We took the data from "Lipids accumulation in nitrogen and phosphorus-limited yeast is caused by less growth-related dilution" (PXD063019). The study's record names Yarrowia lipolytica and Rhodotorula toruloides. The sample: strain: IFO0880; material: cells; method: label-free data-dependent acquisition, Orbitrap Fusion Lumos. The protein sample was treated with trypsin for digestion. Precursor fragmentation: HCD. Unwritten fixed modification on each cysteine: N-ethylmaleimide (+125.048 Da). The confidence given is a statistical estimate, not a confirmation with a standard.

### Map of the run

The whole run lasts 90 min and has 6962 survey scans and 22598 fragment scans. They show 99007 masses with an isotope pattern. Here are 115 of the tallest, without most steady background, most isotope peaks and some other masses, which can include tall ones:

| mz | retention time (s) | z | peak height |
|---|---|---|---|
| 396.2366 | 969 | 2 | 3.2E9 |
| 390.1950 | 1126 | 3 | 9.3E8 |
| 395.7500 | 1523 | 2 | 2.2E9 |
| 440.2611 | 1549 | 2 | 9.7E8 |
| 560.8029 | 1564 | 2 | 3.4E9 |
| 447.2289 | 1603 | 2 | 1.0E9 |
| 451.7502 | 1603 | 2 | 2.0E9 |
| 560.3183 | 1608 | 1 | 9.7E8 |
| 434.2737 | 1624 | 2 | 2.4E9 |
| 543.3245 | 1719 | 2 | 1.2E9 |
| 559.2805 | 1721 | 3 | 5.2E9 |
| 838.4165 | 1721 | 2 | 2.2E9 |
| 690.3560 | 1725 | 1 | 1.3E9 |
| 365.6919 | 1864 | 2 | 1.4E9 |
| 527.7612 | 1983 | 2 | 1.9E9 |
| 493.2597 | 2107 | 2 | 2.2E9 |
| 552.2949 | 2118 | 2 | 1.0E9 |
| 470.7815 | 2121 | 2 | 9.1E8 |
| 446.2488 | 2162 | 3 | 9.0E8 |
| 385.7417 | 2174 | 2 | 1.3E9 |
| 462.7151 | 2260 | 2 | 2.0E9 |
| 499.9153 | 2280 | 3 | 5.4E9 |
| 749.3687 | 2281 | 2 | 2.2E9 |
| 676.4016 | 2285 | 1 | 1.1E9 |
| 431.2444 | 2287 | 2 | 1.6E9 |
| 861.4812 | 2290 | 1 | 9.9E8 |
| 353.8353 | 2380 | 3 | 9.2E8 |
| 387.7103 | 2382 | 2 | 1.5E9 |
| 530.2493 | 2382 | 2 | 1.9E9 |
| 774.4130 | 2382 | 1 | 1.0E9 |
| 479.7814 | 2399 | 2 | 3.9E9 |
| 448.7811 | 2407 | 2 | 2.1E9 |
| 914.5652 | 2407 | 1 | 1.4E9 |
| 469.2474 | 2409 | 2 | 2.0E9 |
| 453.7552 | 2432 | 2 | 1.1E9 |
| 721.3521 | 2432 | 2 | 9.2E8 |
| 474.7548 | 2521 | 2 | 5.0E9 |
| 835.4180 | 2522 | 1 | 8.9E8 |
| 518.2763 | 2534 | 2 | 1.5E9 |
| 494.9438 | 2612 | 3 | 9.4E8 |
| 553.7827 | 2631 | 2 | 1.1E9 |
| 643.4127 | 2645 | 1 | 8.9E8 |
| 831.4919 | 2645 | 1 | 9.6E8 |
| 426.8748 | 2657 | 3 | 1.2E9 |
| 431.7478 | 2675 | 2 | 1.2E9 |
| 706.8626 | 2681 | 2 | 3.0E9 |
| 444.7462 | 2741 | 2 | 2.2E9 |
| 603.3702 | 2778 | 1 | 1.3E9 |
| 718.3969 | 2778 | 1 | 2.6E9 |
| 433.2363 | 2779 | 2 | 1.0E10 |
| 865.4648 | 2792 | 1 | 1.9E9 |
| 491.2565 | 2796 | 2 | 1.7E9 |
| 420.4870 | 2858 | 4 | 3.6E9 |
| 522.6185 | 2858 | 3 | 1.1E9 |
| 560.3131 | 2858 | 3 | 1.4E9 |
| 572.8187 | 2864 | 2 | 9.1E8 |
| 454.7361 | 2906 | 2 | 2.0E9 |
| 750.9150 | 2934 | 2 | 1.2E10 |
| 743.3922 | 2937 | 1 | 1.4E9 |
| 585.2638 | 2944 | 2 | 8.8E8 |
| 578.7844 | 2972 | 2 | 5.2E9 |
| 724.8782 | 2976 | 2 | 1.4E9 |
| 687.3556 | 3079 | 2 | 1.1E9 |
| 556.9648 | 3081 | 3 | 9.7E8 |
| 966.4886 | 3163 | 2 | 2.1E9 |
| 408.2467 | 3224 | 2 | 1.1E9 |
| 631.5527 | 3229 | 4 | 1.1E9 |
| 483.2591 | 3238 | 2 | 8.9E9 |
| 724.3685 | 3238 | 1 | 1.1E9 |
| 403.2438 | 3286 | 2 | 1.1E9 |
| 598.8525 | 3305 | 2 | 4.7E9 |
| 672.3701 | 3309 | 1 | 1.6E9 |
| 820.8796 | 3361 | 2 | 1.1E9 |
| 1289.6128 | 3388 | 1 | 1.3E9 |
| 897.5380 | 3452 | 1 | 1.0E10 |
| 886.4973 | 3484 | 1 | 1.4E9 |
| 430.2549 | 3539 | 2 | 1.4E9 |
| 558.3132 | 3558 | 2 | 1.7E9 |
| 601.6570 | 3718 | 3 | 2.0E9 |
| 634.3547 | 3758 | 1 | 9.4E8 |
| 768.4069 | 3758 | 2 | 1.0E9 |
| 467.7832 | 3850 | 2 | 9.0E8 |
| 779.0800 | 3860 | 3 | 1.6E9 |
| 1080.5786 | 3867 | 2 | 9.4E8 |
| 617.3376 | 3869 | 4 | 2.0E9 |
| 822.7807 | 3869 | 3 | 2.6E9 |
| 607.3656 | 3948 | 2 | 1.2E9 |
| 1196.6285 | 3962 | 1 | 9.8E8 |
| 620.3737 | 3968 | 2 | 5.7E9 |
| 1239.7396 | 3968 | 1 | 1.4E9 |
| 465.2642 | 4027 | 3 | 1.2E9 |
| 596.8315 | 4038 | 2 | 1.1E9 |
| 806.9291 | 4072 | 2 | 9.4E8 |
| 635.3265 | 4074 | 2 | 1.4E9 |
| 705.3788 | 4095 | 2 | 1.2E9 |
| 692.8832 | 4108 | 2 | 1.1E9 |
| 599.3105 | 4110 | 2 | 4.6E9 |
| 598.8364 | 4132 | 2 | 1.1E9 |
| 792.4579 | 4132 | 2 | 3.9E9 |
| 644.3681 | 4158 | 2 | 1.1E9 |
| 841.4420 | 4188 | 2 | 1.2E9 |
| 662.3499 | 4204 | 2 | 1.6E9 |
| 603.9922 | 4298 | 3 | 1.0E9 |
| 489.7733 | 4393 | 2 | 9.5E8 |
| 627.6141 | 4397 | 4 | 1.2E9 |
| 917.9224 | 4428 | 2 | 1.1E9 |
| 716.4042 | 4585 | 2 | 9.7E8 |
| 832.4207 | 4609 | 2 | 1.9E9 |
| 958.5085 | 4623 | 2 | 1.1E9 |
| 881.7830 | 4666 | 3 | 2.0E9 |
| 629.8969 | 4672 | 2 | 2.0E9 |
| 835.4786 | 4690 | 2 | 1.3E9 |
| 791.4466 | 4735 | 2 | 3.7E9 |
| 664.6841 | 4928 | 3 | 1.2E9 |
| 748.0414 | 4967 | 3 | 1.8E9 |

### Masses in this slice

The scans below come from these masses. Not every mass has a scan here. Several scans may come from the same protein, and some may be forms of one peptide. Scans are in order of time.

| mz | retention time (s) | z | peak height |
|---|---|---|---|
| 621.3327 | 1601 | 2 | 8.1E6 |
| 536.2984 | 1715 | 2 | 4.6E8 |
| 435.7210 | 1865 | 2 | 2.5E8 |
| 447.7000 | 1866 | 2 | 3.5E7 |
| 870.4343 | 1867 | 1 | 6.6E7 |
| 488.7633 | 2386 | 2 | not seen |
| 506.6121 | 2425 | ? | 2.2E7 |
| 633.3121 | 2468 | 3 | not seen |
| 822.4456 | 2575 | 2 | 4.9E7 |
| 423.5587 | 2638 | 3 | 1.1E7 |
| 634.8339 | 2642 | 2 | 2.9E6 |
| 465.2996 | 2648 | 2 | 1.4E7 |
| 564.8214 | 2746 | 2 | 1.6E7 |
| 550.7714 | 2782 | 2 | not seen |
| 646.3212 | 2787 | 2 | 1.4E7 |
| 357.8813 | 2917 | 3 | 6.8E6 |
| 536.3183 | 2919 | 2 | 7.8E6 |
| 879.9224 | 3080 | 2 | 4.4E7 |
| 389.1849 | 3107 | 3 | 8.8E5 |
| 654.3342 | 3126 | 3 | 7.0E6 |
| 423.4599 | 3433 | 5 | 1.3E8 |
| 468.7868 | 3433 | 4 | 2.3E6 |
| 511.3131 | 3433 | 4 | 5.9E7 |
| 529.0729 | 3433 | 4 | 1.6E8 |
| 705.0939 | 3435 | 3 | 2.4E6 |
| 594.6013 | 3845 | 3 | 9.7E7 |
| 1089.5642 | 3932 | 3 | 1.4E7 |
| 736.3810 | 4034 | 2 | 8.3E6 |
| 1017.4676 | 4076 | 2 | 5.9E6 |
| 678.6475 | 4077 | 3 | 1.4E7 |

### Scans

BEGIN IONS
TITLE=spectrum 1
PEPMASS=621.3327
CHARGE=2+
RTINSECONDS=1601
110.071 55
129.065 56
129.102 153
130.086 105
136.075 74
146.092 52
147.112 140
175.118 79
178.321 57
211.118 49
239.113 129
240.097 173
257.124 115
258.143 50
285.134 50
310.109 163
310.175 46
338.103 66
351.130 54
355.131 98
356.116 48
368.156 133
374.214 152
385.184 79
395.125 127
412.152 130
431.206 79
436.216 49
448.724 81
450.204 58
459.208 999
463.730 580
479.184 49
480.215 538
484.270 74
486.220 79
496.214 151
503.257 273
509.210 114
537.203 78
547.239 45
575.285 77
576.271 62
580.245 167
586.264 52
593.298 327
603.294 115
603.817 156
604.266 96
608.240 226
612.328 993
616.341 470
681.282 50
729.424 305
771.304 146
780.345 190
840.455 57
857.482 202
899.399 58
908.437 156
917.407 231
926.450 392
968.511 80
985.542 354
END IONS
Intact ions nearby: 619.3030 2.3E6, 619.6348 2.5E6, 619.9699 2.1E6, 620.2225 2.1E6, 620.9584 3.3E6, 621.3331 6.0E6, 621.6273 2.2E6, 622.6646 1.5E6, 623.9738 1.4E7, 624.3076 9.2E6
Fragment annotation: 175.12 [y1 +R], 374.21 [y3 +AQ], 503.26 [y4 +E], 616.34 [y5 +I], 729.42 [y6 +I], 857.48 [y7 +Q], 985.54 [y8 +Q], 257.12 [b2 +QQ], 385.18 [b3 +Q], 840.46 [y7-NH3], 968.51 [y8-NH3], 484.27 [y8-H2O++], 239.11 [b2-H2O], 240.10 [b2-NH3], 368.16 [b3-NH3], 496.21 [b4-NH3], 612.33 [p-H2O++]
Shortlist:
1. QQQQIIEAQR	confident

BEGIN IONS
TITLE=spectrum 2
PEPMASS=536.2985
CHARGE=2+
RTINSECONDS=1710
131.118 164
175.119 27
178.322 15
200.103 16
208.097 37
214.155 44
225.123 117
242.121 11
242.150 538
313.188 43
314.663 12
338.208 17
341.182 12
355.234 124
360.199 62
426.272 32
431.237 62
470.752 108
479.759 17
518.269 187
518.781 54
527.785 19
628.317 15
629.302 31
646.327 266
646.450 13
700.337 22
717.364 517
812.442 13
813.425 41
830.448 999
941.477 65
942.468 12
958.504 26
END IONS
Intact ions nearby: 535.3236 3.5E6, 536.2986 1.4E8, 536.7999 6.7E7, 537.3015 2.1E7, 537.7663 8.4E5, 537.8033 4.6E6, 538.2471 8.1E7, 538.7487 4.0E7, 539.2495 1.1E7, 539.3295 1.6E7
Fragment annotation: 175.12 [y1 +R], 360.20 [y3 +GQ], 431.24 [y4 +A], 518.27 [y5 +S], 646.33 [y6 +Q], 717.36 [y7 +A], 830.45 [y8 +L], 958.50 [y9 +Q], 479.76 [y9++], 242.15 [b2 +LQ], 355.23 [b3 +L], 426.27 [b4 +A], 628.32 [y6-H2O], 629.30 [y6-NH3], 314.66 [y6-H2O++], 700.34 [y7-NH3], 812.44 [y8-H2O], 813.43 [y8-NH3], 941.48 [y9-NH3], 470.75 [y9-H2O++], 225.12 [b2-NH3], 338.21 [b3-NH3], 214.16 [a2], 527.79 [p-NH3++], 200.10 [int. AQ], 313.19 [int. QLA]
Shortlist:
1. LQLAQSAGQR	confident

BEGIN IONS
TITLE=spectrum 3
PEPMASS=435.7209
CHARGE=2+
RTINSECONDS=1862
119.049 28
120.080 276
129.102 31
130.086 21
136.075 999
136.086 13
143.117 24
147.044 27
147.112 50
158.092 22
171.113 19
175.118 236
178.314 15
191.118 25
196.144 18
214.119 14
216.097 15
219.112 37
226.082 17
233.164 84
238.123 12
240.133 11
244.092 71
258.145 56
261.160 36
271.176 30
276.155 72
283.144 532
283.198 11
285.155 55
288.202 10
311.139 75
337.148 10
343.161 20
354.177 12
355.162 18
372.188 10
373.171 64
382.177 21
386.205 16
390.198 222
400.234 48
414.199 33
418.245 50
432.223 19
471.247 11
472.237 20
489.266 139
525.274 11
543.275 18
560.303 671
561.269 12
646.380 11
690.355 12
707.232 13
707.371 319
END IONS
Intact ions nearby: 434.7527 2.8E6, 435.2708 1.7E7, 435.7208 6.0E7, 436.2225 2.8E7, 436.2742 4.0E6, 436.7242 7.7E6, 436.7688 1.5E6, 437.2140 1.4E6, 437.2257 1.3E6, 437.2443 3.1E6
Fragment annotation: 147.11 [y1 +K], 276.16 [y2 +E], 390.20 [y3 +N], 489.27 [y4 +V], 560.30 [y5 +A], 707.37 [y6 +F], 311.14 [b2 +YF], 382.18 [b3 +A], 129.10 [y1-H2O], 130.09 [y1-NH3], 258.15 [y2-H2O], 372.19 [y3-H2O], 373.17 [y3-NH3], 472.24 [y4-NH3], 543.28 [y5-NH3], 283.14 [a2], 354.18 [a3], 143.12 [int. AV-CO], 171.11 [int. AV], 191.12 [int. FA-CO], 214.12 [int. VN], 216.10 [int. NE-CO], 219.11 [int. FA], 226.08 [int. NE-H2O], 244.09 [int. NE], 285.16 [int. AVN], 343.16 [int. VNE], 414.20 [int. AVNE], 432.22 [int. FAVN], 120.08 [imm(F)], 136.08 [imm(Y)]
Shortlist:
1. YFAVNEK	confident

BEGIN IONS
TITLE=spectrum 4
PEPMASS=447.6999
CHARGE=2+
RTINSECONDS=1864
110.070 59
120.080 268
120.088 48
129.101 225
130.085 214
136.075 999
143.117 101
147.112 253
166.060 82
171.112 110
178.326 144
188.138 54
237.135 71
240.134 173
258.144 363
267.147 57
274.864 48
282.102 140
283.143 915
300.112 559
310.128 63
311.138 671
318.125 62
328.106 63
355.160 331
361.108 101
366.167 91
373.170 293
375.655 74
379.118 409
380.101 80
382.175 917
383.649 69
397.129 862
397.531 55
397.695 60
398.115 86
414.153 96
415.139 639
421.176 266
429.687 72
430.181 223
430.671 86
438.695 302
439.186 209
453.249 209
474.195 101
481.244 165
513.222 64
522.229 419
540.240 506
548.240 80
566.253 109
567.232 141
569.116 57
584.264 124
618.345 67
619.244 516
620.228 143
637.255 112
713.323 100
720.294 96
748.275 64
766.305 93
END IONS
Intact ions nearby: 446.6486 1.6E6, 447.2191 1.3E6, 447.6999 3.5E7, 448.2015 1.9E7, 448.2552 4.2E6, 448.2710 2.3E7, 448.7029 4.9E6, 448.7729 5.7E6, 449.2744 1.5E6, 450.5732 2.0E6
Relative to scan 3, the neutral mass is about 23.96 Da heavier. Recurring here: scan 3's b2, b3 and y1. Moved by the same mass: scan 3's y2 to 300.11, y3 to 414.15, y4 to 513.22, y5 to 584.26.
Fragment annotation: 147.11 [y1 +K], 300.11 [y2 +E[+23.9581]], 414.15 [y3 +N], 513.22 [y4 +V], 584.26 [y5 +A], 366.17 [y6++ +F], 311.14 [b2 +YF], 382.18 [b3 +A], 481.24 [b4 +V], 748.28 [b6 +NE[+23.9581]], 129.10 [y1-H2O], 130.09 [y1-NH3], 282.10 [y2-H2O], 397.13 [y3-NH3], 566.25 [y5-H2O], 567.23 [y5-NH3], 713.32 [y6-H2O], 283.14 [a2], 453.25 [a4], 720.29 [a6], 438.70 [p-H2O++], 439.19 [p-NH3++], 143.12 [int. AV-CO], 171.11 [int. AV], 120.08 [imm(F)], 136.08 [imm(Y)]
Shortlist:
1. YFAVNEK, carrying an aluminium ion in place of three protons (+23.958 Da) at an undetermined site	fairly confident

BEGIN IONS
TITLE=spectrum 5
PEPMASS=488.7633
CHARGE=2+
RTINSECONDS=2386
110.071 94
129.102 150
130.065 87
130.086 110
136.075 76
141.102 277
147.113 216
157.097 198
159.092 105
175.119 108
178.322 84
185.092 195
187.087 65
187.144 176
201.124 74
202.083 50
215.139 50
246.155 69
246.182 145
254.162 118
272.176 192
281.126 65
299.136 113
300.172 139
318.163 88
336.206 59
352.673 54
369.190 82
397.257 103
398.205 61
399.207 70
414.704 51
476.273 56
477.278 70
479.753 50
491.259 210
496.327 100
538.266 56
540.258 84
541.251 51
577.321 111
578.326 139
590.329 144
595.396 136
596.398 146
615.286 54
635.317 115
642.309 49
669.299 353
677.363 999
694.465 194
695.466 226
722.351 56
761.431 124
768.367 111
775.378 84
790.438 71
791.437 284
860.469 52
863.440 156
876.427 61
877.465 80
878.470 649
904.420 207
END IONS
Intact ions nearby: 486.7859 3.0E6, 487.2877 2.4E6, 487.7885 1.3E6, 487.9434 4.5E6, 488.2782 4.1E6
Fragment annotation: 175.12 [y1 +R], 246.16 [y2 +A], 491.26 [y5 +GST], 590.33 [y6 +V], 677.36 [y7 +S], 863.44 [y8 +W], 300.17 [b2 +IW], 369.19 [b3-H2O], 272.18 [a2], 479.75 [p-H2O++], 159.09 [imm(W)]
Shortlist:
1. IWSVGSTAR	confident

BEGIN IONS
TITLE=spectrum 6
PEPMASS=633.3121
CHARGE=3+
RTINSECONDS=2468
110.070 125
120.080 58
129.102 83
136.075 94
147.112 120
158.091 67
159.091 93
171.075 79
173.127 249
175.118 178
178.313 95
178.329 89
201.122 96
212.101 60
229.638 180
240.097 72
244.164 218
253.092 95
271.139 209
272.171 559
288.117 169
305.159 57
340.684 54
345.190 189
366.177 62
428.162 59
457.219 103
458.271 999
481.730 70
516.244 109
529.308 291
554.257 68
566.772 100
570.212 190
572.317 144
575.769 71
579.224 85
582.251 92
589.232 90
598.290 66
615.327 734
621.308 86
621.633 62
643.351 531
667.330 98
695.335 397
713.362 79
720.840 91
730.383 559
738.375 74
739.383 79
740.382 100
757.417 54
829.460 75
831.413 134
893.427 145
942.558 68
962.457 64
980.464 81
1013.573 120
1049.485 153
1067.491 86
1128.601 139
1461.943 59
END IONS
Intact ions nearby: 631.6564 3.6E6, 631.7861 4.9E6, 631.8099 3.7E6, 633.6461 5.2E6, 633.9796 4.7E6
Fragment annotation: 175.12 [y1 +R], 458.27 [y4 +PVS], 229.64 [y4++], 529.31 [y5 +A], 643.35 [y6 +N], 730.38 [y7 +S], 201.12 [b2 +SL], 582.25 [b5 +EDH], 695.34 [b6 +L], 893.43 [b8 +PT], 980.46 [b9 +S], 1067.49 [b10 +S], 720.84 [b14++], 158.09 [y1-NH3], 713.36 [y7-NH3], 962.46 [b9-H2O], 481.73 [b9-H2O++], 1049.49 [b10-H2O], 575.77 [b11-H2O++], 173.13 [a2], 554.26 [a5], 253.09 [int. DH], 366.18 [int. DHL], 110.07 [imm(H)]
Shortlist:
1. SLEDHLPTSSTSNAPVSR	confident

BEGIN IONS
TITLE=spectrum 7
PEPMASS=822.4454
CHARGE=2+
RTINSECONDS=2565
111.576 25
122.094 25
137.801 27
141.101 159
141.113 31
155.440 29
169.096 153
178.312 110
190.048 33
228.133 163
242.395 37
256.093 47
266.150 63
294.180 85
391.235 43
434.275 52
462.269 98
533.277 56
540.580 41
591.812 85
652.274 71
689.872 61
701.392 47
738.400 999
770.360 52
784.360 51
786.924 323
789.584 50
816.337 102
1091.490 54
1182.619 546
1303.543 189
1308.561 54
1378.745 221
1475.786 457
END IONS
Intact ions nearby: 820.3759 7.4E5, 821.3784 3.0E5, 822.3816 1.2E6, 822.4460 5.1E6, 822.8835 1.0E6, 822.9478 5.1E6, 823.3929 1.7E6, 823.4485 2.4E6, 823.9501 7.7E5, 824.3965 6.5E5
Fragment annotation: 701.39 [y7], 1182.62 [y12], 591.81 [y12++], 1378.75 [y14 +PV], 689.87 [y14++], 1475.79 [y15 +P], 738.40 [y15++], 786.92 [y16++ +P], 169.10 [b2 +AP], 266.15 [b3 +P], 462.27 [b5 +PV], 141.10 [a2], 434.28 [a5], 294.18 [int. PPV], 391.24 [int. PPPV]
Shortlist:
1. APPPVPQQGAPASLSAR	fairly confident

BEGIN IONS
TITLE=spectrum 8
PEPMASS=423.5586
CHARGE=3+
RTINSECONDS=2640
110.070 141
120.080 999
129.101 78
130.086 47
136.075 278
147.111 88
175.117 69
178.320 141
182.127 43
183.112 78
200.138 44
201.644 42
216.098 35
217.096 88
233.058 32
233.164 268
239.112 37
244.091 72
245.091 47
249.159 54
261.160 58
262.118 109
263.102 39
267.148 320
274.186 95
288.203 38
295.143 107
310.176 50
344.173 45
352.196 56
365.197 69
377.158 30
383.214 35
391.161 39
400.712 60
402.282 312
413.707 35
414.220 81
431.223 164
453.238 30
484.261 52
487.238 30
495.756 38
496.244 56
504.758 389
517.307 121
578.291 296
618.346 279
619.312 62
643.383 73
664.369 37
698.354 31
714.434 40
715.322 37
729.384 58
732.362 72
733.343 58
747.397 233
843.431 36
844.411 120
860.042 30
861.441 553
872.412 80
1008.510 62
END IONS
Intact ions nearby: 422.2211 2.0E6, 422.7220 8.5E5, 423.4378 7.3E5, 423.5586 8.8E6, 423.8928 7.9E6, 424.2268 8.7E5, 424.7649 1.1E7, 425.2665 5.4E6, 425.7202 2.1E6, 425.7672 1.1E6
Fragment annotation: 147.11 [y1 +K], 402.28 [y3 +VR], 201.64 [y3++], 517.31 [y4 +D], 747.40 [y6 +ET], 861.44 [y7 +N], 431.22 [y7++], 1008.51 [y8 +F], 504.76 [y8++], 578.29 [y9++ +F], 261.16 [b2 +IF], 129.10 [y1-H2O], 130.09 [y1-NH3], 729.38 [y6-H2O], 365.20 [y6-H2O++], 843.43 [y7-H2O], 844.41 [y7-NH3], 495.76 [y8-H2O++], 496.24 [y8-NH3++], 233.16 [a2], 216.10 [int. NE-CO], 244.09 [int. NE], 262.12 [int. FN], 267.15 [int. FF-CO], 295.14 [int. FF], 391.16 [int. FNE], 120.08 [imm(F)]
Shortlist:
1. IFFNETDVRK	confident

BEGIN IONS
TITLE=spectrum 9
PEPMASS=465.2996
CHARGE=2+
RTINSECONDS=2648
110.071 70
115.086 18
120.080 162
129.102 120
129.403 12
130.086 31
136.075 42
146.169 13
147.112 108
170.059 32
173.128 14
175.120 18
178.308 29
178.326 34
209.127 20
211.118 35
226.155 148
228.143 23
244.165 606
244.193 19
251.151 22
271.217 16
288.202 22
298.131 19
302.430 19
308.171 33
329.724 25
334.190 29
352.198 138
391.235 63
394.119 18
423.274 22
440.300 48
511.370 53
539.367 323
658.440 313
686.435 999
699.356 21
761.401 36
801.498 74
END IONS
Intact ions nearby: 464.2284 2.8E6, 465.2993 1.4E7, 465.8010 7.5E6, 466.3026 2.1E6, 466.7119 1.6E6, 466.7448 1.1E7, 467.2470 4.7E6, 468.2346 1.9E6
Fragment annotation: 147.11 [y1 +K], 244.17 [y2 +P], 391.24 [y3 +F], 228.14 [b2 +AR], 440.30 [b4 +LV], 539.37 [b5 +V], 686.44 [b6 +F], 129.10 [y1-H2O], 130.09 [y1-NH3], 226.16 [y2-H2O], 211.12 [b2-NH3], 423.27 [b4-NH3], 511.37 [a5], 658.44 [a6], 120.08 [imm(F)]
Shortlist:
1. ARLVVFPK	confident

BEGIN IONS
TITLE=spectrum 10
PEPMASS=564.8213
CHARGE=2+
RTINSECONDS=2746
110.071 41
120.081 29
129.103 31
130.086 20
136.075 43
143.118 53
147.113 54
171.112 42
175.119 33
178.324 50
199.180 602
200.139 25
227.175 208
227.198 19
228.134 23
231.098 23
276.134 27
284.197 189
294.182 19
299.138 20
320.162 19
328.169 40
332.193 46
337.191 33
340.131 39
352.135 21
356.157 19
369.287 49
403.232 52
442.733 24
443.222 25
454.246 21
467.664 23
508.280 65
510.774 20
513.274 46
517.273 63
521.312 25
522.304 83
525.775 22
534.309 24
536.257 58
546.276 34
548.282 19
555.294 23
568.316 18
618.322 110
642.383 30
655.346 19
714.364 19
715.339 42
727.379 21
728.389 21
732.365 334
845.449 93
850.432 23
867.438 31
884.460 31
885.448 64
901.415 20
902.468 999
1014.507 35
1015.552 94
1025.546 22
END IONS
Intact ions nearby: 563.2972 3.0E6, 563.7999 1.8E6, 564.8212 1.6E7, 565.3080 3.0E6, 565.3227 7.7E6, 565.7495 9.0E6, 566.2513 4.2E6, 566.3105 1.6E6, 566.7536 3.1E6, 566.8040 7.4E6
Fragment annotation: 147.11 [y1 +K], 332.19 [y3 +GQ], 403.23 [y4 +A], 517.27 [y5 +N], 618.32 [y6 +T], 732.37 [y7 +N], 845.45 [y8 +L], 902.47 [y9 +G], 1015.55 [y10 +L], 508.28 [y10++], 227.18 [b2 +LL], 284.20 [b3 +G], 129.10 [y1-H2O], 130.09 [y1-NH3], 715.34 [y7-NH3], 884.46 [y9-H2O], 885.45 [y9-NH3], 442.73 [y9-H2O++], 443.22 [y9-NH3++], 199.18 [a2], 143.12 [int. LG-CO], 171.11 [int. LG], 200.14 [int. LN-CO], 228.13 [int. LN]
Shortlist:
1. LLGLNTNAGQK	confident

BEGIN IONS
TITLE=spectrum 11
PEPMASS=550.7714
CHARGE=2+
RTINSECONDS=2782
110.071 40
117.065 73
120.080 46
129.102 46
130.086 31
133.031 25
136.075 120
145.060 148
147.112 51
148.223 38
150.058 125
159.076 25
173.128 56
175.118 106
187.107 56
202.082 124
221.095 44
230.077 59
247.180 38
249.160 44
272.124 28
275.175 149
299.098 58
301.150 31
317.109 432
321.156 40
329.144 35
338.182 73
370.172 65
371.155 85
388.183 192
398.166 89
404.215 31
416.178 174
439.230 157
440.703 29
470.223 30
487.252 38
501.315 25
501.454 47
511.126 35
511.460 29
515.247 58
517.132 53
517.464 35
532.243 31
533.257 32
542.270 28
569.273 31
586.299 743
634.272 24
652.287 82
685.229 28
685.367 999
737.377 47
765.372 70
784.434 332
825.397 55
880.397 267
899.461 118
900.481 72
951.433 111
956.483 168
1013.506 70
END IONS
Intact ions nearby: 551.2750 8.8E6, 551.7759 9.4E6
Fragment annotation: 175.12 [y1 +R], 338.18 [y2 +Y], 439.23 [y3 +T], 586.30 [y4 +F], 685.37 [y5 +V], 784.43 [y6 +V], 899.46 [y7 +D], 956.48 [y8 +G], 1013.51 [y9 +G], 145.06 [b2 +SG], 202.08 [b3 +G], 317.11 [b4 +D], 416.18 [b5 +V], 515.25 [b6 +V], 321.16 [y2-NH3], 569.27 [y4-NH3], 299.10 [b4-H2O], 398.17 [b5-H2O], 117.07 [a2], 388.18 [a5], 487.25 [a6], 230.08 [int. GGD], 272.12 [int. GDV], 329.14 [int. GGDV], 120.08 [imm(F)], 136.08 [imm(Y)]
Shortlist:
1. SGGDVVFTYR	confident

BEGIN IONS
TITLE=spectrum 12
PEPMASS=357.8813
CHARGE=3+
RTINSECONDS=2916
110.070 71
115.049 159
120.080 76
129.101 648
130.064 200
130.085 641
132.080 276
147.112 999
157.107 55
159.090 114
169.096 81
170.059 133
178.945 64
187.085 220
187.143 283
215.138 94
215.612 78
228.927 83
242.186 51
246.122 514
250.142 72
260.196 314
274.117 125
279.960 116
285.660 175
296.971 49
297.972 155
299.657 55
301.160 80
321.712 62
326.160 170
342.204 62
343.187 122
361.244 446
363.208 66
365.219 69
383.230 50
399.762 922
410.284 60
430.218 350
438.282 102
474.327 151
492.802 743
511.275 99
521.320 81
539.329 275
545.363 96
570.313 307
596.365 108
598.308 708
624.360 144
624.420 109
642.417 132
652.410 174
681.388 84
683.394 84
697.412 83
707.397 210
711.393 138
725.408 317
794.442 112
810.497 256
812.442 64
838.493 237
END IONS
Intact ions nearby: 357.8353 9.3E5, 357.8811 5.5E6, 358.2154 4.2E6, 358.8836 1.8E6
Fragment annotation: 147.11 [y1 +K], 260.20 [y2 +L], 361.24 [y3 +T], 474.33 [y4 +I], 545.36 [y5 +A], 642.42 [y6 +P], 321.71 [y6++], 399.76 [y7++ +R], 492.80 [y8++ +W], 274.12 [b2 +SW], 430.22 [b3 +R], 215.61 [b3++], 598.31 [b5 +PA], 299.66 [b5++], 711.39 [b6 +I], 812.44 [b7 +T], 129.10 [y1-H2O], 130.09 [y1-NH3], 242.19 [y2-H2O], 246.12 [a2], 570.31 [a5], 683.39 [a6], 169.10 [int. PA], 187.14 [int. IT-CO], 215.14 [int. IT], 343.19 [int. WR], 383.23 [int. PAIT], 438.28 [int. RPAI], 511.28 [int. WRPA], 159.09 [imm(W)]
Shortlist:
1. SWRPAITLK	confident

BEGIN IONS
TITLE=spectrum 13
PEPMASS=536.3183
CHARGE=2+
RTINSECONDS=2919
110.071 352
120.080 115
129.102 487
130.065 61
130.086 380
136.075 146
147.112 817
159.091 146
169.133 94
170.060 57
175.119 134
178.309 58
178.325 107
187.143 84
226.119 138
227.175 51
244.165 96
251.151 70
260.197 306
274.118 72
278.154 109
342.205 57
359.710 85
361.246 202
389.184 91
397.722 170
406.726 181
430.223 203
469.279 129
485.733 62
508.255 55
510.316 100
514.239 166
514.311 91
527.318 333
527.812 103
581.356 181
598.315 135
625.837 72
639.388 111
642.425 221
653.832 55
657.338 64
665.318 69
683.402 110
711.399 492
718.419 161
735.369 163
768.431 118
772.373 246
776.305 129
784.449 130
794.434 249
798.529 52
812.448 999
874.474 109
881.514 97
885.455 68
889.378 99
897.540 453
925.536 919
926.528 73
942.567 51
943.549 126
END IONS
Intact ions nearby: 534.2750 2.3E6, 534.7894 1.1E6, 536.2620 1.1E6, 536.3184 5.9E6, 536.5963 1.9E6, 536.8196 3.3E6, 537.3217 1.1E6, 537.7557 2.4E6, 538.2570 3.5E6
The same neutral mass as scan 12, at another charge and at about the same time. The peaks in common include scan 12's b3, b5, b6, b7, y1, y2, y3 and y6.
Fragment annotation: 147.11 [y1 +K], 260.20 [y2 +L], 361.25 [y3 +T], 642.43 [y6 +PAI], 798.53 [y7 +R], 274.12 [b2 +SW], 430.22 [b3 +R], 598.32 [b5 +PA], 711.40 [b6 +I], 812.45 [b7 +T], 406.73 [b7++], 925.54 [b8 +L], 129.10 [y1-H2O], 130.09 [y1-NH3], 794.43 [b7-H2O], 397.72 [b7-H2O++], 683.40 [a6], 784.45 [a7], 897.54 [a8], 527.32 [p-H2O++], 527.81 [p-NH3++], 159.09 [imm(W)]
Shortlist:
1. SWRPAITLK	confident

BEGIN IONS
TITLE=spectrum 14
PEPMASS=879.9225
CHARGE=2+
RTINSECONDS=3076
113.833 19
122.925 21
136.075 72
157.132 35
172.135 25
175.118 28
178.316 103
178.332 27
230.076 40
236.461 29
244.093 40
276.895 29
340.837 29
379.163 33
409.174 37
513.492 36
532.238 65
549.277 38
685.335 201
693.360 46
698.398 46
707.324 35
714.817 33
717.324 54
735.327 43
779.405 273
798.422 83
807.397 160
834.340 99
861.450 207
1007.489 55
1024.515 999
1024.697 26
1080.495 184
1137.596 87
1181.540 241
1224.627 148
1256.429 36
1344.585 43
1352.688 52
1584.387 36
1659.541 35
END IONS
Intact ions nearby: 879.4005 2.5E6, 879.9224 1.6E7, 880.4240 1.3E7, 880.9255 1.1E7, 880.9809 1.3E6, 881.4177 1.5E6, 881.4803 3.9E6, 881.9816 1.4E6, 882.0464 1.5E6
Fragment annotation: 175.12 [y1 +R], 685.34 [y6], 798.42 [y7 +L], 1024.52 [y9 +PE], 1137.60 [y10 +L], 1224.63 [y11 +S], 1352.69 [y12 +Q], 244.09 [b3 +GEG], 735.33 [b7], 1007.49 [y9-NH3], 717.32 [b7-H2O], 379.16 [int. YQS], 136.08 [imm(Y)]
Shortlist:
1. GEGYQSLPELPNNNAR	confident

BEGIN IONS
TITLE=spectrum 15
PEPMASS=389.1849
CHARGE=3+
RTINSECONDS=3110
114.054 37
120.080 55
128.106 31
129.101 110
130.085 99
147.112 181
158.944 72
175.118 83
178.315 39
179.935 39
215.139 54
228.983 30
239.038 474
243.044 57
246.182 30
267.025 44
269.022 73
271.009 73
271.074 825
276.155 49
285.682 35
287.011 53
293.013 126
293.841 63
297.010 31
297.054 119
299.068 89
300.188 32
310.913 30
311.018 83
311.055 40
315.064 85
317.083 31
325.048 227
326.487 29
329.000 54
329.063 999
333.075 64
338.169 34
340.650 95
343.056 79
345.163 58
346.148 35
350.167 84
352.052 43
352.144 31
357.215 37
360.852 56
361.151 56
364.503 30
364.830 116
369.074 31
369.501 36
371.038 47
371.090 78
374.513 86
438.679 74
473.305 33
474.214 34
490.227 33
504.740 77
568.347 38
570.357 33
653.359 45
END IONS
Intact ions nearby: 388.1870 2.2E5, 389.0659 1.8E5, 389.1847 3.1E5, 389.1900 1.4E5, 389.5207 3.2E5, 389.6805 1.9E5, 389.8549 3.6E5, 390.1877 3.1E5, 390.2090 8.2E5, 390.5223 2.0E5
Fragment annotation: nothing assigned
Shortlist: unidentified

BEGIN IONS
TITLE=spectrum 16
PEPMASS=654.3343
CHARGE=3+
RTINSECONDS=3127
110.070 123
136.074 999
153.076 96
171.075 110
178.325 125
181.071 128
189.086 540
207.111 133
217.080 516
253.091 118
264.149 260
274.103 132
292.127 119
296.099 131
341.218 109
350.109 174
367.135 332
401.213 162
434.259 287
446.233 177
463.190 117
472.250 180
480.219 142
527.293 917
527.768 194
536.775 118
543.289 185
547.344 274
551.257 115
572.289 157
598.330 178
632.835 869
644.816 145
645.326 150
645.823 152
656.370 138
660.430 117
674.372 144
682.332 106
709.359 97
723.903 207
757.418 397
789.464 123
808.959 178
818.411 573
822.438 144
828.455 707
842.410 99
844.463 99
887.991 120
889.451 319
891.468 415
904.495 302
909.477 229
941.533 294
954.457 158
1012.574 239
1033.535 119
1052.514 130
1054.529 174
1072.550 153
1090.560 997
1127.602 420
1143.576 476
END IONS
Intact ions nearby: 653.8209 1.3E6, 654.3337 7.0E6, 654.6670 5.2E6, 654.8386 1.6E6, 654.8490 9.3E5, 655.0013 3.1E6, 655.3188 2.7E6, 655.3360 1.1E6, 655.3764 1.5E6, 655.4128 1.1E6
Fragment annotation: 527.29 [y5], 264.15 [y5++], 598.33 [y6 +A], 818.41 [y8 +YG], 889.45 [y9 +A], 1052.51 [y10 +Y], 709.36 [b7], 822.44 [b8 +L], 909.48 [b9 +S], 1072.55 [b10 +Y], 536.78 [b10++], 1143.58 [b11 +A], 572.29 [b11++], 682.33 [b13++ +YG], 207.11 [y4-NH3++], 891.47 [b9-H2O], 446.23 [b9-H2O++], 1054.53 [b10-H2O], 527.77 [b10-H2O++], 644.82 [b12-H2O++], 292.13 [int. AYG], 341.22 [int. LNL], 110.07 [imm(H)], 136.07 [imm(Y)]
Shortlist:
1. ASVHSLNLSYAYGAPASPR	fairly confident

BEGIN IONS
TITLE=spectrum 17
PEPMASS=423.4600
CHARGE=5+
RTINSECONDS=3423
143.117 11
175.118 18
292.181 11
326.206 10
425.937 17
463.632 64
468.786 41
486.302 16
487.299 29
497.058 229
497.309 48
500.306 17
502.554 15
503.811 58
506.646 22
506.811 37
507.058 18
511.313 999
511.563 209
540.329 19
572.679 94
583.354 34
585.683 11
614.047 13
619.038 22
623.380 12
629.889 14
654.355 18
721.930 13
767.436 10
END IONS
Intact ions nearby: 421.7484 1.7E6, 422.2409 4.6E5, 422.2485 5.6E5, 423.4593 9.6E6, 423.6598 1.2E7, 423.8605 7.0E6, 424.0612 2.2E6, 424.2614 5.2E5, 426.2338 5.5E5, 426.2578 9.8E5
Fragment annotation: 175.12 [y1 +R], 486.30 [y4 +PTI], 583.35 [y5 +P], 292.18 [y5++], 503.81 [y9++], 425.94 [y11+++ +LR], 463.63 [y12+++ +L], 506.65 [y13+++ +E], 540.33 [y14+++ +T], 572.68 [y15+++ +P], 629.89 [y11-NH3++]
Shortlist:
1. AGLRPTELLRPAVRPPTIR	confident

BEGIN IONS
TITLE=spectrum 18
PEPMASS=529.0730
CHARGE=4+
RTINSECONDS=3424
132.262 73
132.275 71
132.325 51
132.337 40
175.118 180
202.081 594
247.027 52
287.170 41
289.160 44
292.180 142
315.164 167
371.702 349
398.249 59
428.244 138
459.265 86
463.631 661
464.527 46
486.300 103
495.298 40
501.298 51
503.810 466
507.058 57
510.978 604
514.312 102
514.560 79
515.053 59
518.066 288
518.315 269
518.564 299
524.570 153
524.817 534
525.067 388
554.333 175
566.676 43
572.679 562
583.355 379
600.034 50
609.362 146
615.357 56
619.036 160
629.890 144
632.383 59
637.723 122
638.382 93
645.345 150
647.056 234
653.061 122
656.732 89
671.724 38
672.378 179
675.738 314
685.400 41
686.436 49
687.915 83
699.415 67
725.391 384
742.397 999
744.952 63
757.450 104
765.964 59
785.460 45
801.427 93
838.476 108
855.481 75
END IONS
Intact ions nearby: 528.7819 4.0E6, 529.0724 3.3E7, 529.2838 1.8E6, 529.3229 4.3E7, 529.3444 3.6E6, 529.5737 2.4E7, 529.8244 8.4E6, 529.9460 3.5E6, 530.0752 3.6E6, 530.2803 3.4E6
The same neutral mass as scan 17, at another charge and at about the same time. Recurring here: scan 17's y1, y4, y5, y5++, y9++, y12+++ and y15+++.
Fragment annotation: 175.12 [y1 +R], 486.30 [y4 +PTI], 583.36 [y5 +P], 292.18 [y5++], 503.81 [y9++], 463.63 [y12+++ +LLR], 572.68 [y15+++ +PTE], 398.25 [b4], 495.30 [b5 +P], 725.39 [b7 +TE], 838.48 [b8 +L], 554.33 [b10++ +LR], 638.38 [b12++ +PA], 687.92 [b13++ +V], 765.96 [b14++ +R], 510.98 [b14+++], 609.36 [b17+++ +PPT], 647.06 [b18+++ +I], 629.89 [y11-NH3++], 686.44 [y12-NH3++], 757.45 [b14-NH3++], 524.57 [p-H2O++++], 524.82 [p-NH3++++], 525.07 [p-NH3++++ M+1]
Shortlist:
1. AGLRPTELLRPAVRPPTIR	confident
Probable co-eluting peptide: SNLPWGLNR, charge 2, m/z 528.78; its peaks: 202.08 [b2], 289.16 [y2], 315.16 [b3], 459.27 [y4], 645.35 [y5], 742.40 [y6], 855.48 [y7]

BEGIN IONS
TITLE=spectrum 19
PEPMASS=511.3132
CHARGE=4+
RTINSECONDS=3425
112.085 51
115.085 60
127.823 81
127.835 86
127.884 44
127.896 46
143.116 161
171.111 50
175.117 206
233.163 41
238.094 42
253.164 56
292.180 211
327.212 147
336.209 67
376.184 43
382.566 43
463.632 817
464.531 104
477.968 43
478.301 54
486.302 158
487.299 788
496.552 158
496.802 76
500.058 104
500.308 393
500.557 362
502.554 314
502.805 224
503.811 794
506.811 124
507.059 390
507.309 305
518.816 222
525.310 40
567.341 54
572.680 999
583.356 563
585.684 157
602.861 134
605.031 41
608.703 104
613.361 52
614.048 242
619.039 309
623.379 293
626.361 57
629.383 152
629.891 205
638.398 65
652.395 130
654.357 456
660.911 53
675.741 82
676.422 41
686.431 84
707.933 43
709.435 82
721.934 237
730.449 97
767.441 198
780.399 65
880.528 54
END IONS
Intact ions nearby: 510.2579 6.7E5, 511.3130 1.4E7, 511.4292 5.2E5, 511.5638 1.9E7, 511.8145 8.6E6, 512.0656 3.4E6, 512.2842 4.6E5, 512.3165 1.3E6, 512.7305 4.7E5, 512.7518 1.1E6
Against scan 18, this peptide measures about 71.04 Da lighter. The two peak together, so the shorter may have broken off the longer in the ion source. The peaks in common include that scan's y1, y4, y5, y5++, y9++, y12+++ and y15+++. Shifted by that mass, divided by the ion's charge: scan 18's b4 to 327.21 (b3 here), b7 to 654.36 (b6 here), b8 to 767.44 (b7 here), b10++ to 518.82 (b9++ here), b12++ to 602.86 (b11++ here).
Fragment annotation: 175.12 [y1 +R], 486.30 [y4 +PTI], 583.36 [y5 +P], 292.18 [y5++], 503.81 [y9++], 336.21 [y9+++], 638.40 [y11++ +LR], 463.63 [y12+++ +L], 572.68 [y15+++ +PTE], 171.11 [b2 +GL], 327.21 [b3 +R], 525.31 [b5 +PT], 654.36 [b6 +E], 767.44 [b7 +L], 880.53 [b8 +L], 518.82 [b9++ +R], 567.34 [b10++ +P], 602.86 [b11++ +A], 652.40 [b12++ +V], 730.45 [b13++ +R], 487.30 [b13+++], 585.68 [b16+++ +PPT], 623.38 [b17+++ +I], 629.89 [y11-NH3++], 686.43 [y12-NH3++], 507.31 [b5-H2O], 721.93 [b13-NH3++], 143.12 [a2], 626.36 [a6], 506.81 [p-H2O++++], 507.06 [p-NH3++++], 112.09 [imm(R-NH3)]
Shortlist:
1. GLRPTELLRPAVRPPTIR	confident

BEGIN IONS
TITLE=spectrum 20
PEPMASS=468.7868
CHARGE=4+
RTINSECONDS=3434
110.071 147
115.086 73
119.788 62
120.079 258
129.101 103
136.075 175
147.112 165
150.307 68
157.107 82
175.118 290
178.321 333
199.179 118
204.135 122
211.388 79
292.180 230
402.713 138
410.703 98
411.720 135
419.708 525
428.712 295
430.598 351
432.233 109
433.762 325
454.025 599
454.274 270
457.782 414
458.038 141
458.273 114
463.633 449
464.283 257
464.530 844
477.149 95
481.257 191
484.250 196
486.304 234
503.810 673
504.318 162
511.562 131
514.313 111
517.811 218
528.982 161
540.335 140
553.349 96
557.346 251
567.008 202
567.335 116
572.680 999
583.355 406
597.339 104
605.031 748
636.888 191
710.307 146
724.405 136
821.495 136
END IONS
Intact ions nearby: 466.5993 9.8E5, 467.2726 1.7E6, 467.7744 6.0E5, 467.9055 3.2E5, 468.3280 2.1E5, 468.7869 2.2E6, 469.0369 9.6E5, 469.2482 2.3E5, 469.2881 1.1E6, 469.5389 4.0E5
Compared with scan 19, the neutral mass is about 170.11 Da lighter. The two peak together, so the shorter may have broken off the longer in the ion source. The peaks in common include that scan's y1, y4, y5, y5++, y9++, y12+++ and y15+++. Shifted by that mass, divided by the ion's charge: that scan's b6 to 484.25 (b4 here), b7 to 597.34 (b5 here), b9++ to 433.76 (b7++ here), b11++ to 517.81 (b9++ here), b12++ to 567.34 (b10++ here).
Fragment annotation: 175.12 [y1 +R], 486.30 [y4 +PTI], 583.36 [y5 +P], 292.18 [y5++], 503.81 [y9++], 463.63 [y12+++ +LLR], 540.34 [y14+++ +TE], 572.68 [y15+++ +P], 484.25 [b4], 597.34 [b5 +L], 433.76 [b7++ +LR], 517.81 [b9++ +PA], 567.34 [b10++ +V], 430.60 [b11+++ +R], 528.98 [b14+++ +PPT], 157.11 [y1-H2O], 821.50 [y7-NH3], 636.89 [b11-NH3++], 464.28 [p-H2O++++], 464.53 [p-NH3++++]
Shortlist:
1. RPTELLRPAVRPPTIR	confident

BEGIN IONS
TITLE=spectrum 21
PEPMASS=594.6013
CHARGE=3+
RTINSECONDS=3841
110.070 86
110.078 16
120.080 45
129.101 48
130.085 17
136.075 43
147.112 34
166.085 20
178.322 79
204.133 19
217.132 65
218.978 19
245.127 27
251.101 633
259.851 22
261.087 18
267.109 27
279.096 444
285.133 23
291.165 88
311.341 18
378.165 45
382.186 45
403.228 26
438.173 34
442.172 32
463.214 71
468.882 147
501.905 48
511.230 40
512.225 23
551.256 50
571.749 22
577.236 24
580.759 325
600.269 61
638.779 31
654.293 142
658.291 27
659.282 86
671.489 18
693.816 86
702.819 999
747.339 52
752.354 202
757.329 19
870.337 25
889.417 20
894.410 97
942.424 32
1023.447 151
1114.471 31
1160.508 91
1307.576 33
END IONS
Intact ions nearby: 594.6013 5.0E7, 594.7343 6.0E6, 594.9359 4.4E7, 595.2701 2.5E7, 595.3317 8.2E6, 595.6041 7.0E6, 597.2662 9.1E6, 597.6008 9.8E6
Fragment annotation: 147.11 [y1 +K], 204.13 [y2 +G], 291.17 [y3 +S], 463.21 [y5 +GD], 600.27 [y6 +H], 747.34 [y7 +F], 894.41 [y8 +F], 1023.45 [y9 +E], 512.23 [y9++], 1160.51 [y10 +H], 580.76 [y10++], 1307.58 [y11 +F], 654.29 [y11++], 702.82 [y12++ +P], 468.88 [y12+++], 752.35 [y13++ +V], 501.91 [y13+++], 279.10 [b2 +DY], 378.17 [b3 +V], 129.10 [y1-H2O], 130.09 [y1-NH3], 571.75 [y10-H2O++], 693.82 [y12-H2O++], 261.09 [b2-H2O], 251.10 [a2], 217.13 [int. PF-CO], 245.13 [int. PF], 267.11 [int. HE], 285.13 [int. FH], 382.19 [int. PFH], 511.23 [int. PFHE], 658.29 [int. PFHEF], 110.07 [imm(H)], 120.08 [imm(F)], 136.08 [imm(Y)]
Shortlist:
1. DYVPFHEFFHGDSGK	confident

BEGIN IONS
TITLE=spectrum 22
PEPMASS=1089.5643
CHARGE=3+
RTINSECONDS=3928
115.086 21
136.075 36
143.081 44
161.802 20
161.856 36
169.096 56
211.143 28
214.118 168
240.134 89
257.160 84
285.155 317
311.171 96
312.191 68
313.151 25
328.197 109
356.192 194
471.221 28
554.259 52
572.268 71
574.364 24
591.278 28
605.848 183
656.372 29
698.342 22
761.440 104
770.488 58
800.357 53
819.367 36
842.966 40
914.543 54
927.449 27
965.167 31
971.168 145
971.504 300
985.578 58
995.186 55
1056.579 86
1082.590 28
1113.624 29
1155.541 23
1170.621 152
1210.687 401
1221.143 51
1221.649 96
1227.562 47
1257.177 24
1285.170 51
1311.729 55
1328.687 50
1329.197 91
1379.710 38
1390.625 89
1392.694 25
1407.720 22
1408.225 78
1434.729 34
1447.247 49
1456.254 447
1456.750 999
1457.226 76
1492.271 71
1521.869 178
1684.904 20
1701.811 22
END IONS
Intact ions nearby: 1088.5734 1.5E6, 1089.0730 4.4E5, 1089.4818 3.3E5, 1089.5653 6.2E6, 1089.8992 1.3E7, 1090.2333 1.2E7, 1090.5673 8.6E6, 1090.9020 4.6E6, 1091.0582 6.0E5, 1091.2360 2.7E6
Fragment annotation: 574.36 [y5], 770.49 [y7 +PV], 914.54 [y9 +GS], 985.58 [y10 +A], 1113.62 [y12 +GA], 1210.69 [y13 +P], 605.85 [y13++], 1311.73 [y14 +T], 656.37 [y14++], 1521.87 [y16 +PL], 761.44 [y16++], 842.97 [y17++ +Y], 1056.58 [y22++], 1170.62 [y24++ +PM], 1221.14 [y25++ +T], 1285.17 [y27++ +GA], 1328.69 [y28++ +S], 1407.72 [y30++ +GT], 1456.25 [y31++ +P], 143.08 [b2 +AA], 214.12 [b3 +A], 285.16 [b4 +A], 356.19 [b5 +A], 698.34 [b9], 927.45 [b12 +GAT], 1155.54 [b14 +PM], 1447.25 [y31-H2O++], 115.09 [a2], 257.16 [a4], 328.20 [a5], 169.10 [int. AP], 211.14 [int. PL], 240.13 [int. AAP], 311.17 [int. AAAP], 312.19 [int. PLT], 313.15 [int. AGSP], 471.22 [int. PGTSGA], 591.28 [int. PTTGAY], 136.08 [imm(Y)], 1221.65 [y25++ M+1], 1329.20 [y28++ M+1], 1456.75 [y31++ M+1]
Shortlist:
1. AAAAAPGTSGATPMPTTGAYPLTPGAAGSPVSALRK	confident

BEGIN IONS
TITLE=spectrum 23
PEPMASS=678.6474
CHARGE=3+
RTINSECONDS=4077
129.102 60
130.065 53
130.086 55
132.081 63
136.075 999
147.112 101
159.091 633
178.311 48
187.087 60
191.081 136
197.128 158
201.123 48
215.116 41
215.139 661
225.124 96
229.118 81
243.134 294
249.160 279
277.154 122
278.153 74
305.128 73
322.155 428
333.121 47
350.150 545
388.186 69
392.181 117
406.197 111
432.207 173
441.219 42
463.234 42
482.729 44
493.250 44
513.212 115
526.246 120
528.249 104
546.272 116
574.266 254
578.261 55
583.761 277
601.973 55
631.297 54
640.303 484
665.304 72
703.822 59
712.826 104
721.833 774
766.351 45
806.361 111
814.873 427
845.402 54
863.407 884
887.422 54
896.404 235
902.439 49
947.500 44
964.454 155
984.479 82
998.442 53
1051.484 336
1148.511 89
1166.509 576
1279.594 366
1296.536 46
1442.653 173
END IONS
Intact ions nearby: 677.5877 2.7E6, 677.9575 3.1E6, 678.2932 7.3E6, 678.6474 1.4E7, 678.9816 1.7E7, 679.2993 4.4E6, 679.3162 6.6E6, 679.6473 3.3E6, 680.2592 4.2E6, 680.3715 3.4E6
Fragment annotation: 147.11 [y1 +K], 278.15 [y2 +M], 441.22 [y3 +Y], 528.25 [y4 +S], 665.30 [y5 +H], 766.35 [y6 +T], 863.41 [y7 +P], 432.21 [y7++], 964.45 [y8 +T], 482.73 [y8++], 1051.48 [y9 +S], 526.25 [y9++], 1166.51 [y10 +D], 583.76 [y10++], 1279.59 [y11 +L], 640.30 [y11++], 1442.65 [y12 +Y], 721.83 [y12++], 814.87 [y13++ +W], 896.40 [y14++ +Y], 243.13 [b2 +EL], 406.20 [b3 +Y], 129.10 [y1-H2O], 130.09 [y1-NH3], 845.40 [y7-H2O], 1148.51 [y10-H2O], 631.30 [y11-H2O++], 712.83 [y12-H2O++], 806.36 [y13-NH3++], 225.12 [b2-H2O], 388.19 [b3-H2O], 574.27 [b4-H2O], 215.14 [a2], 201.12 [int. LD-CO], 229.12 [int. LD], 249.16 [int. LY-CO], 277.15 [int. LY], 322.16 [int. YW-CO], 350.15 [int. YW], 392.18 [int. YLD], 463.23 [int. LYW], 513.21 [int. YWY], 578.26 [int. WYLD], 136.08 [imm(Y)], 159.09 [imm(W)]
Shortlist:
1. ELYWYLDSTPTHSYMK	confident

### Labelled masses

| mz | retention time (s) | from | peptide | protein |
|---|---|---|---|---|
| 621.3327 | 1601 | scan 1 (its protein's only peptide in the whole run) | QQQQIIEAQR | BY PROTMAP: gi|472583875|gb|EMS21491.1| ARID/BRIGHT DNA-binding domain containing protein [Rhodosporidium toruloides NP11] gi|647403639|emb|CDR49728.1| RHTO0S31e00254g1_1 [Rhodosporidium toruloides] (A0A0K3CRP0) (rests on one peptide) |
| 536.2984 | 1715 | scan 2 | LQLAQSAGQR | Mitochondrial import inner membrane translocase subunit (A0A061AEZ8) |
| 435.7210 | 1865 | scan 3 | YFAVNEK | Mitochondrial import inner membrane translocase subunit (A0A061AEZ8) |
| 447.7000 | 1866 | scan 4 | YFAVNEK with an aluminium ion in place of three protons (+23.958 Da) (unlocalised) | Mitochondrial import inner membrane translocase subunit (A0A061AEZ8) |
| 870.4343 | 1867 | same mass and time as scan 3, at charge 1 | YFAVNEK | Mitochondrial import inner membrane translocase subunit (A0A061AEZ8) |
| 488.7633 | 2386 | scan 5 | IWSVGSTAR | Uncharacterized protein (A0A2T0A142) |
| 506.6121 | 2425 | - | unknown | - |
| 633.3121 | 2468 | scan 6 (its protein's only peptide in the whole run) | SLEDHLPTSSTSNAPVSR | DDB1- and CUL4-associated factor 13 (A0A0K3CGC4) (rests on one peptide) |
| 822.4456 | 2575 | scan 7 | APPPVPQQGAPASLSAR | Uncharacterized protein (A0A2T0A142) |
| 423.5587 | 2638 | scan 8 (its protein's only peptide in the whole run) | IFFNETDVRK | ATP-dependent DNA helicase II subunit 1 (A0A0K3C5L7) (rests on one peptide) |
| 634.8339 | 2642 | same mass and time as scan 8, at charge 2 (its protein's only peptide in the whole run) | IFFNETDVRK | ATP-dependent DNA helicase II subunit 1 (A0A0K3C5L7) (rests on one peptide) |
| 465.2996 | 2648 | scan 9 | ARLVVFPK | BY PROTMAP: gi|472587440|gb|EMS24939.1| 60S ribosomal protein l13 [Rhodosporidium toruloides NP11] (A0A0K3CAL3) |
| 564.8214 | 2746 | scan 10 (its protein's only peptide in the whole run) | LLGLNTNAGQK | WLM domain-domain containing protein (A0A0K3C9E3) (rests on one peptide) |
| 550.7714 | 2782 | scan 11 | SGGDVVFTYR | Uncharacterized protein (A0A0K3CP98) |
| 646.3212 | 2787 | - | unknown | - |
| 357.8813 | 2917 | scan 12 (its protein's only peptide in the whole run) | SWRPAITLK | SUMO-conjugating enzyme UBC9 (A0A511K933) (rests on one peptide) |
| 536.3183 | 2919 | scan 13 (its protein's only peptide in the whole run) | SWRPAITLK | SUMO-conjugating enzyme UBC9 (A0A511K933) (rests on one peptide) |
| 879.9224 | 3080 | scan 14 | GEGYQSLPELPNNNAR | Uncharacterized protein (A0A0K3CP98) |
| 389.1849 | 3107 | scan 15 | unknown | - |
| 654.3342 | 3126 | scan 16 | ASVHSLNLSYAYGAPASPR | SUN domain-containing protein (A0A0K3C7D1) |
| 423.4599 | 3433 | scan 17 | AGLRPTELLRPAVRPPTIR | BY PROTMAP: gi|472587440|gb|EMS24939.1| 60S ribosomal protein l13 [Rhodosporidium toruloides NP11] (A0A0K3CAL3) |
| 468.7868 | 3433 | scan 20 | RPTELLRPAVRPPTIR | BY PROTMAP: gi|472587440|gb|EMS24939.1| 60S ribosomal protein l13 [Rhodosporidium toruloides NP11] (A0A0K3CAL3) |
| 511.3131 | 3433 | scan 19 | GLRPTELLRPAVRPPTIR | BY PROTMAP: gi|472587440|gb|EMS24939.1| 60S ribosomal protein l13 [Rhodosporidium toruloides NP11] (A0A0K3CAL3) |
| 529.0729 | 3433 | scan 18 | AGLRPTELLRPAVRPPTIR | BY PROTMAP: gi|472587440|gb|EMS24939.1| 60S ribosomal protein l13 [Rhodosporidium toruloides NP11] (A0A0K3CAL3) |
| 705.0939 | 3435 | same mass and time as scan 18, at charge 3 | AGLRPTELLRPAVRPPTIR | BY PROTMAP: gi|472587440|gb|EMS24939.1| 60S ribosomal protein l13 [Rhodosporidium toruloides NP11] (A0A0K3CAL3) |
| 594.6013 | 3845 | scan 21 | DYVPFHEFFHGDSGK | Uncharacterized protein (A0A2T0A142) |
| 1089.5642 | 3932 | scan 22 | AAAAAPGTSGATPMPTTGAYPLTPGAAGSPVSALRK | SUN domain-containing protein (A0A0K3C7D1) |
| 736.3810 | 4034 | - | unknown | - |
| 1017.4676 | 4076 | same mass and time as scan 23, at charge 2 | ELYWYLDSTPTHSYMK | Uncharacterized protein (A0A2T0A142) |
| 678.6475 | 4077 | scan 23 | ELYWYLDSTPTHSYMK | Uncharacterized protein (A0A2T0A142) |

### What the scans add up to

- Scans 2, 3 and 4: 2 peptides of Mitochondrial import inner membrane translocase subunit (FGENESH: predicted gene_1.218, A0A061AEZ8). These scans cover residues 72-78 and 83-92 of its 95 residues.
- Scans 5, 7, 21 and 23: 4 peptides of Uncharacterized protein (AAT19DRAFT_9835, A0A2T0A142). These scans cover residues 6-22, 377-392, 1182-1196 and 1214-1222 of its 1269 residues.
- Scans 9, 17, 18, 19 and 20: 4 peptides of BY PROTMAP: gi|472587440|gb|EMS24939.1| 60S ribosomal protein l13 [Rhodosporidium toruloides NP11] (FGENESH: predicted gene_2.717, A0A0K3CAL3). These scans cover residues 52-70 and 127-134 of its 217 residues.
- Scans 11 and 14: 2 peptides of Uncharacterized protein (FGENESH: predicted gene_9.223, A0A0K3CP98). These scans cover residues 1167-1182 and 1273-1282 of its 1291 residues.
- Scans 16 and 22: 2 peptides of SUN domain-containing protein (FGENESH: predicted gene_1.448, A0A0K3C7D1). These scans cover residues 24-42 and 491-526 of its 1225 residues.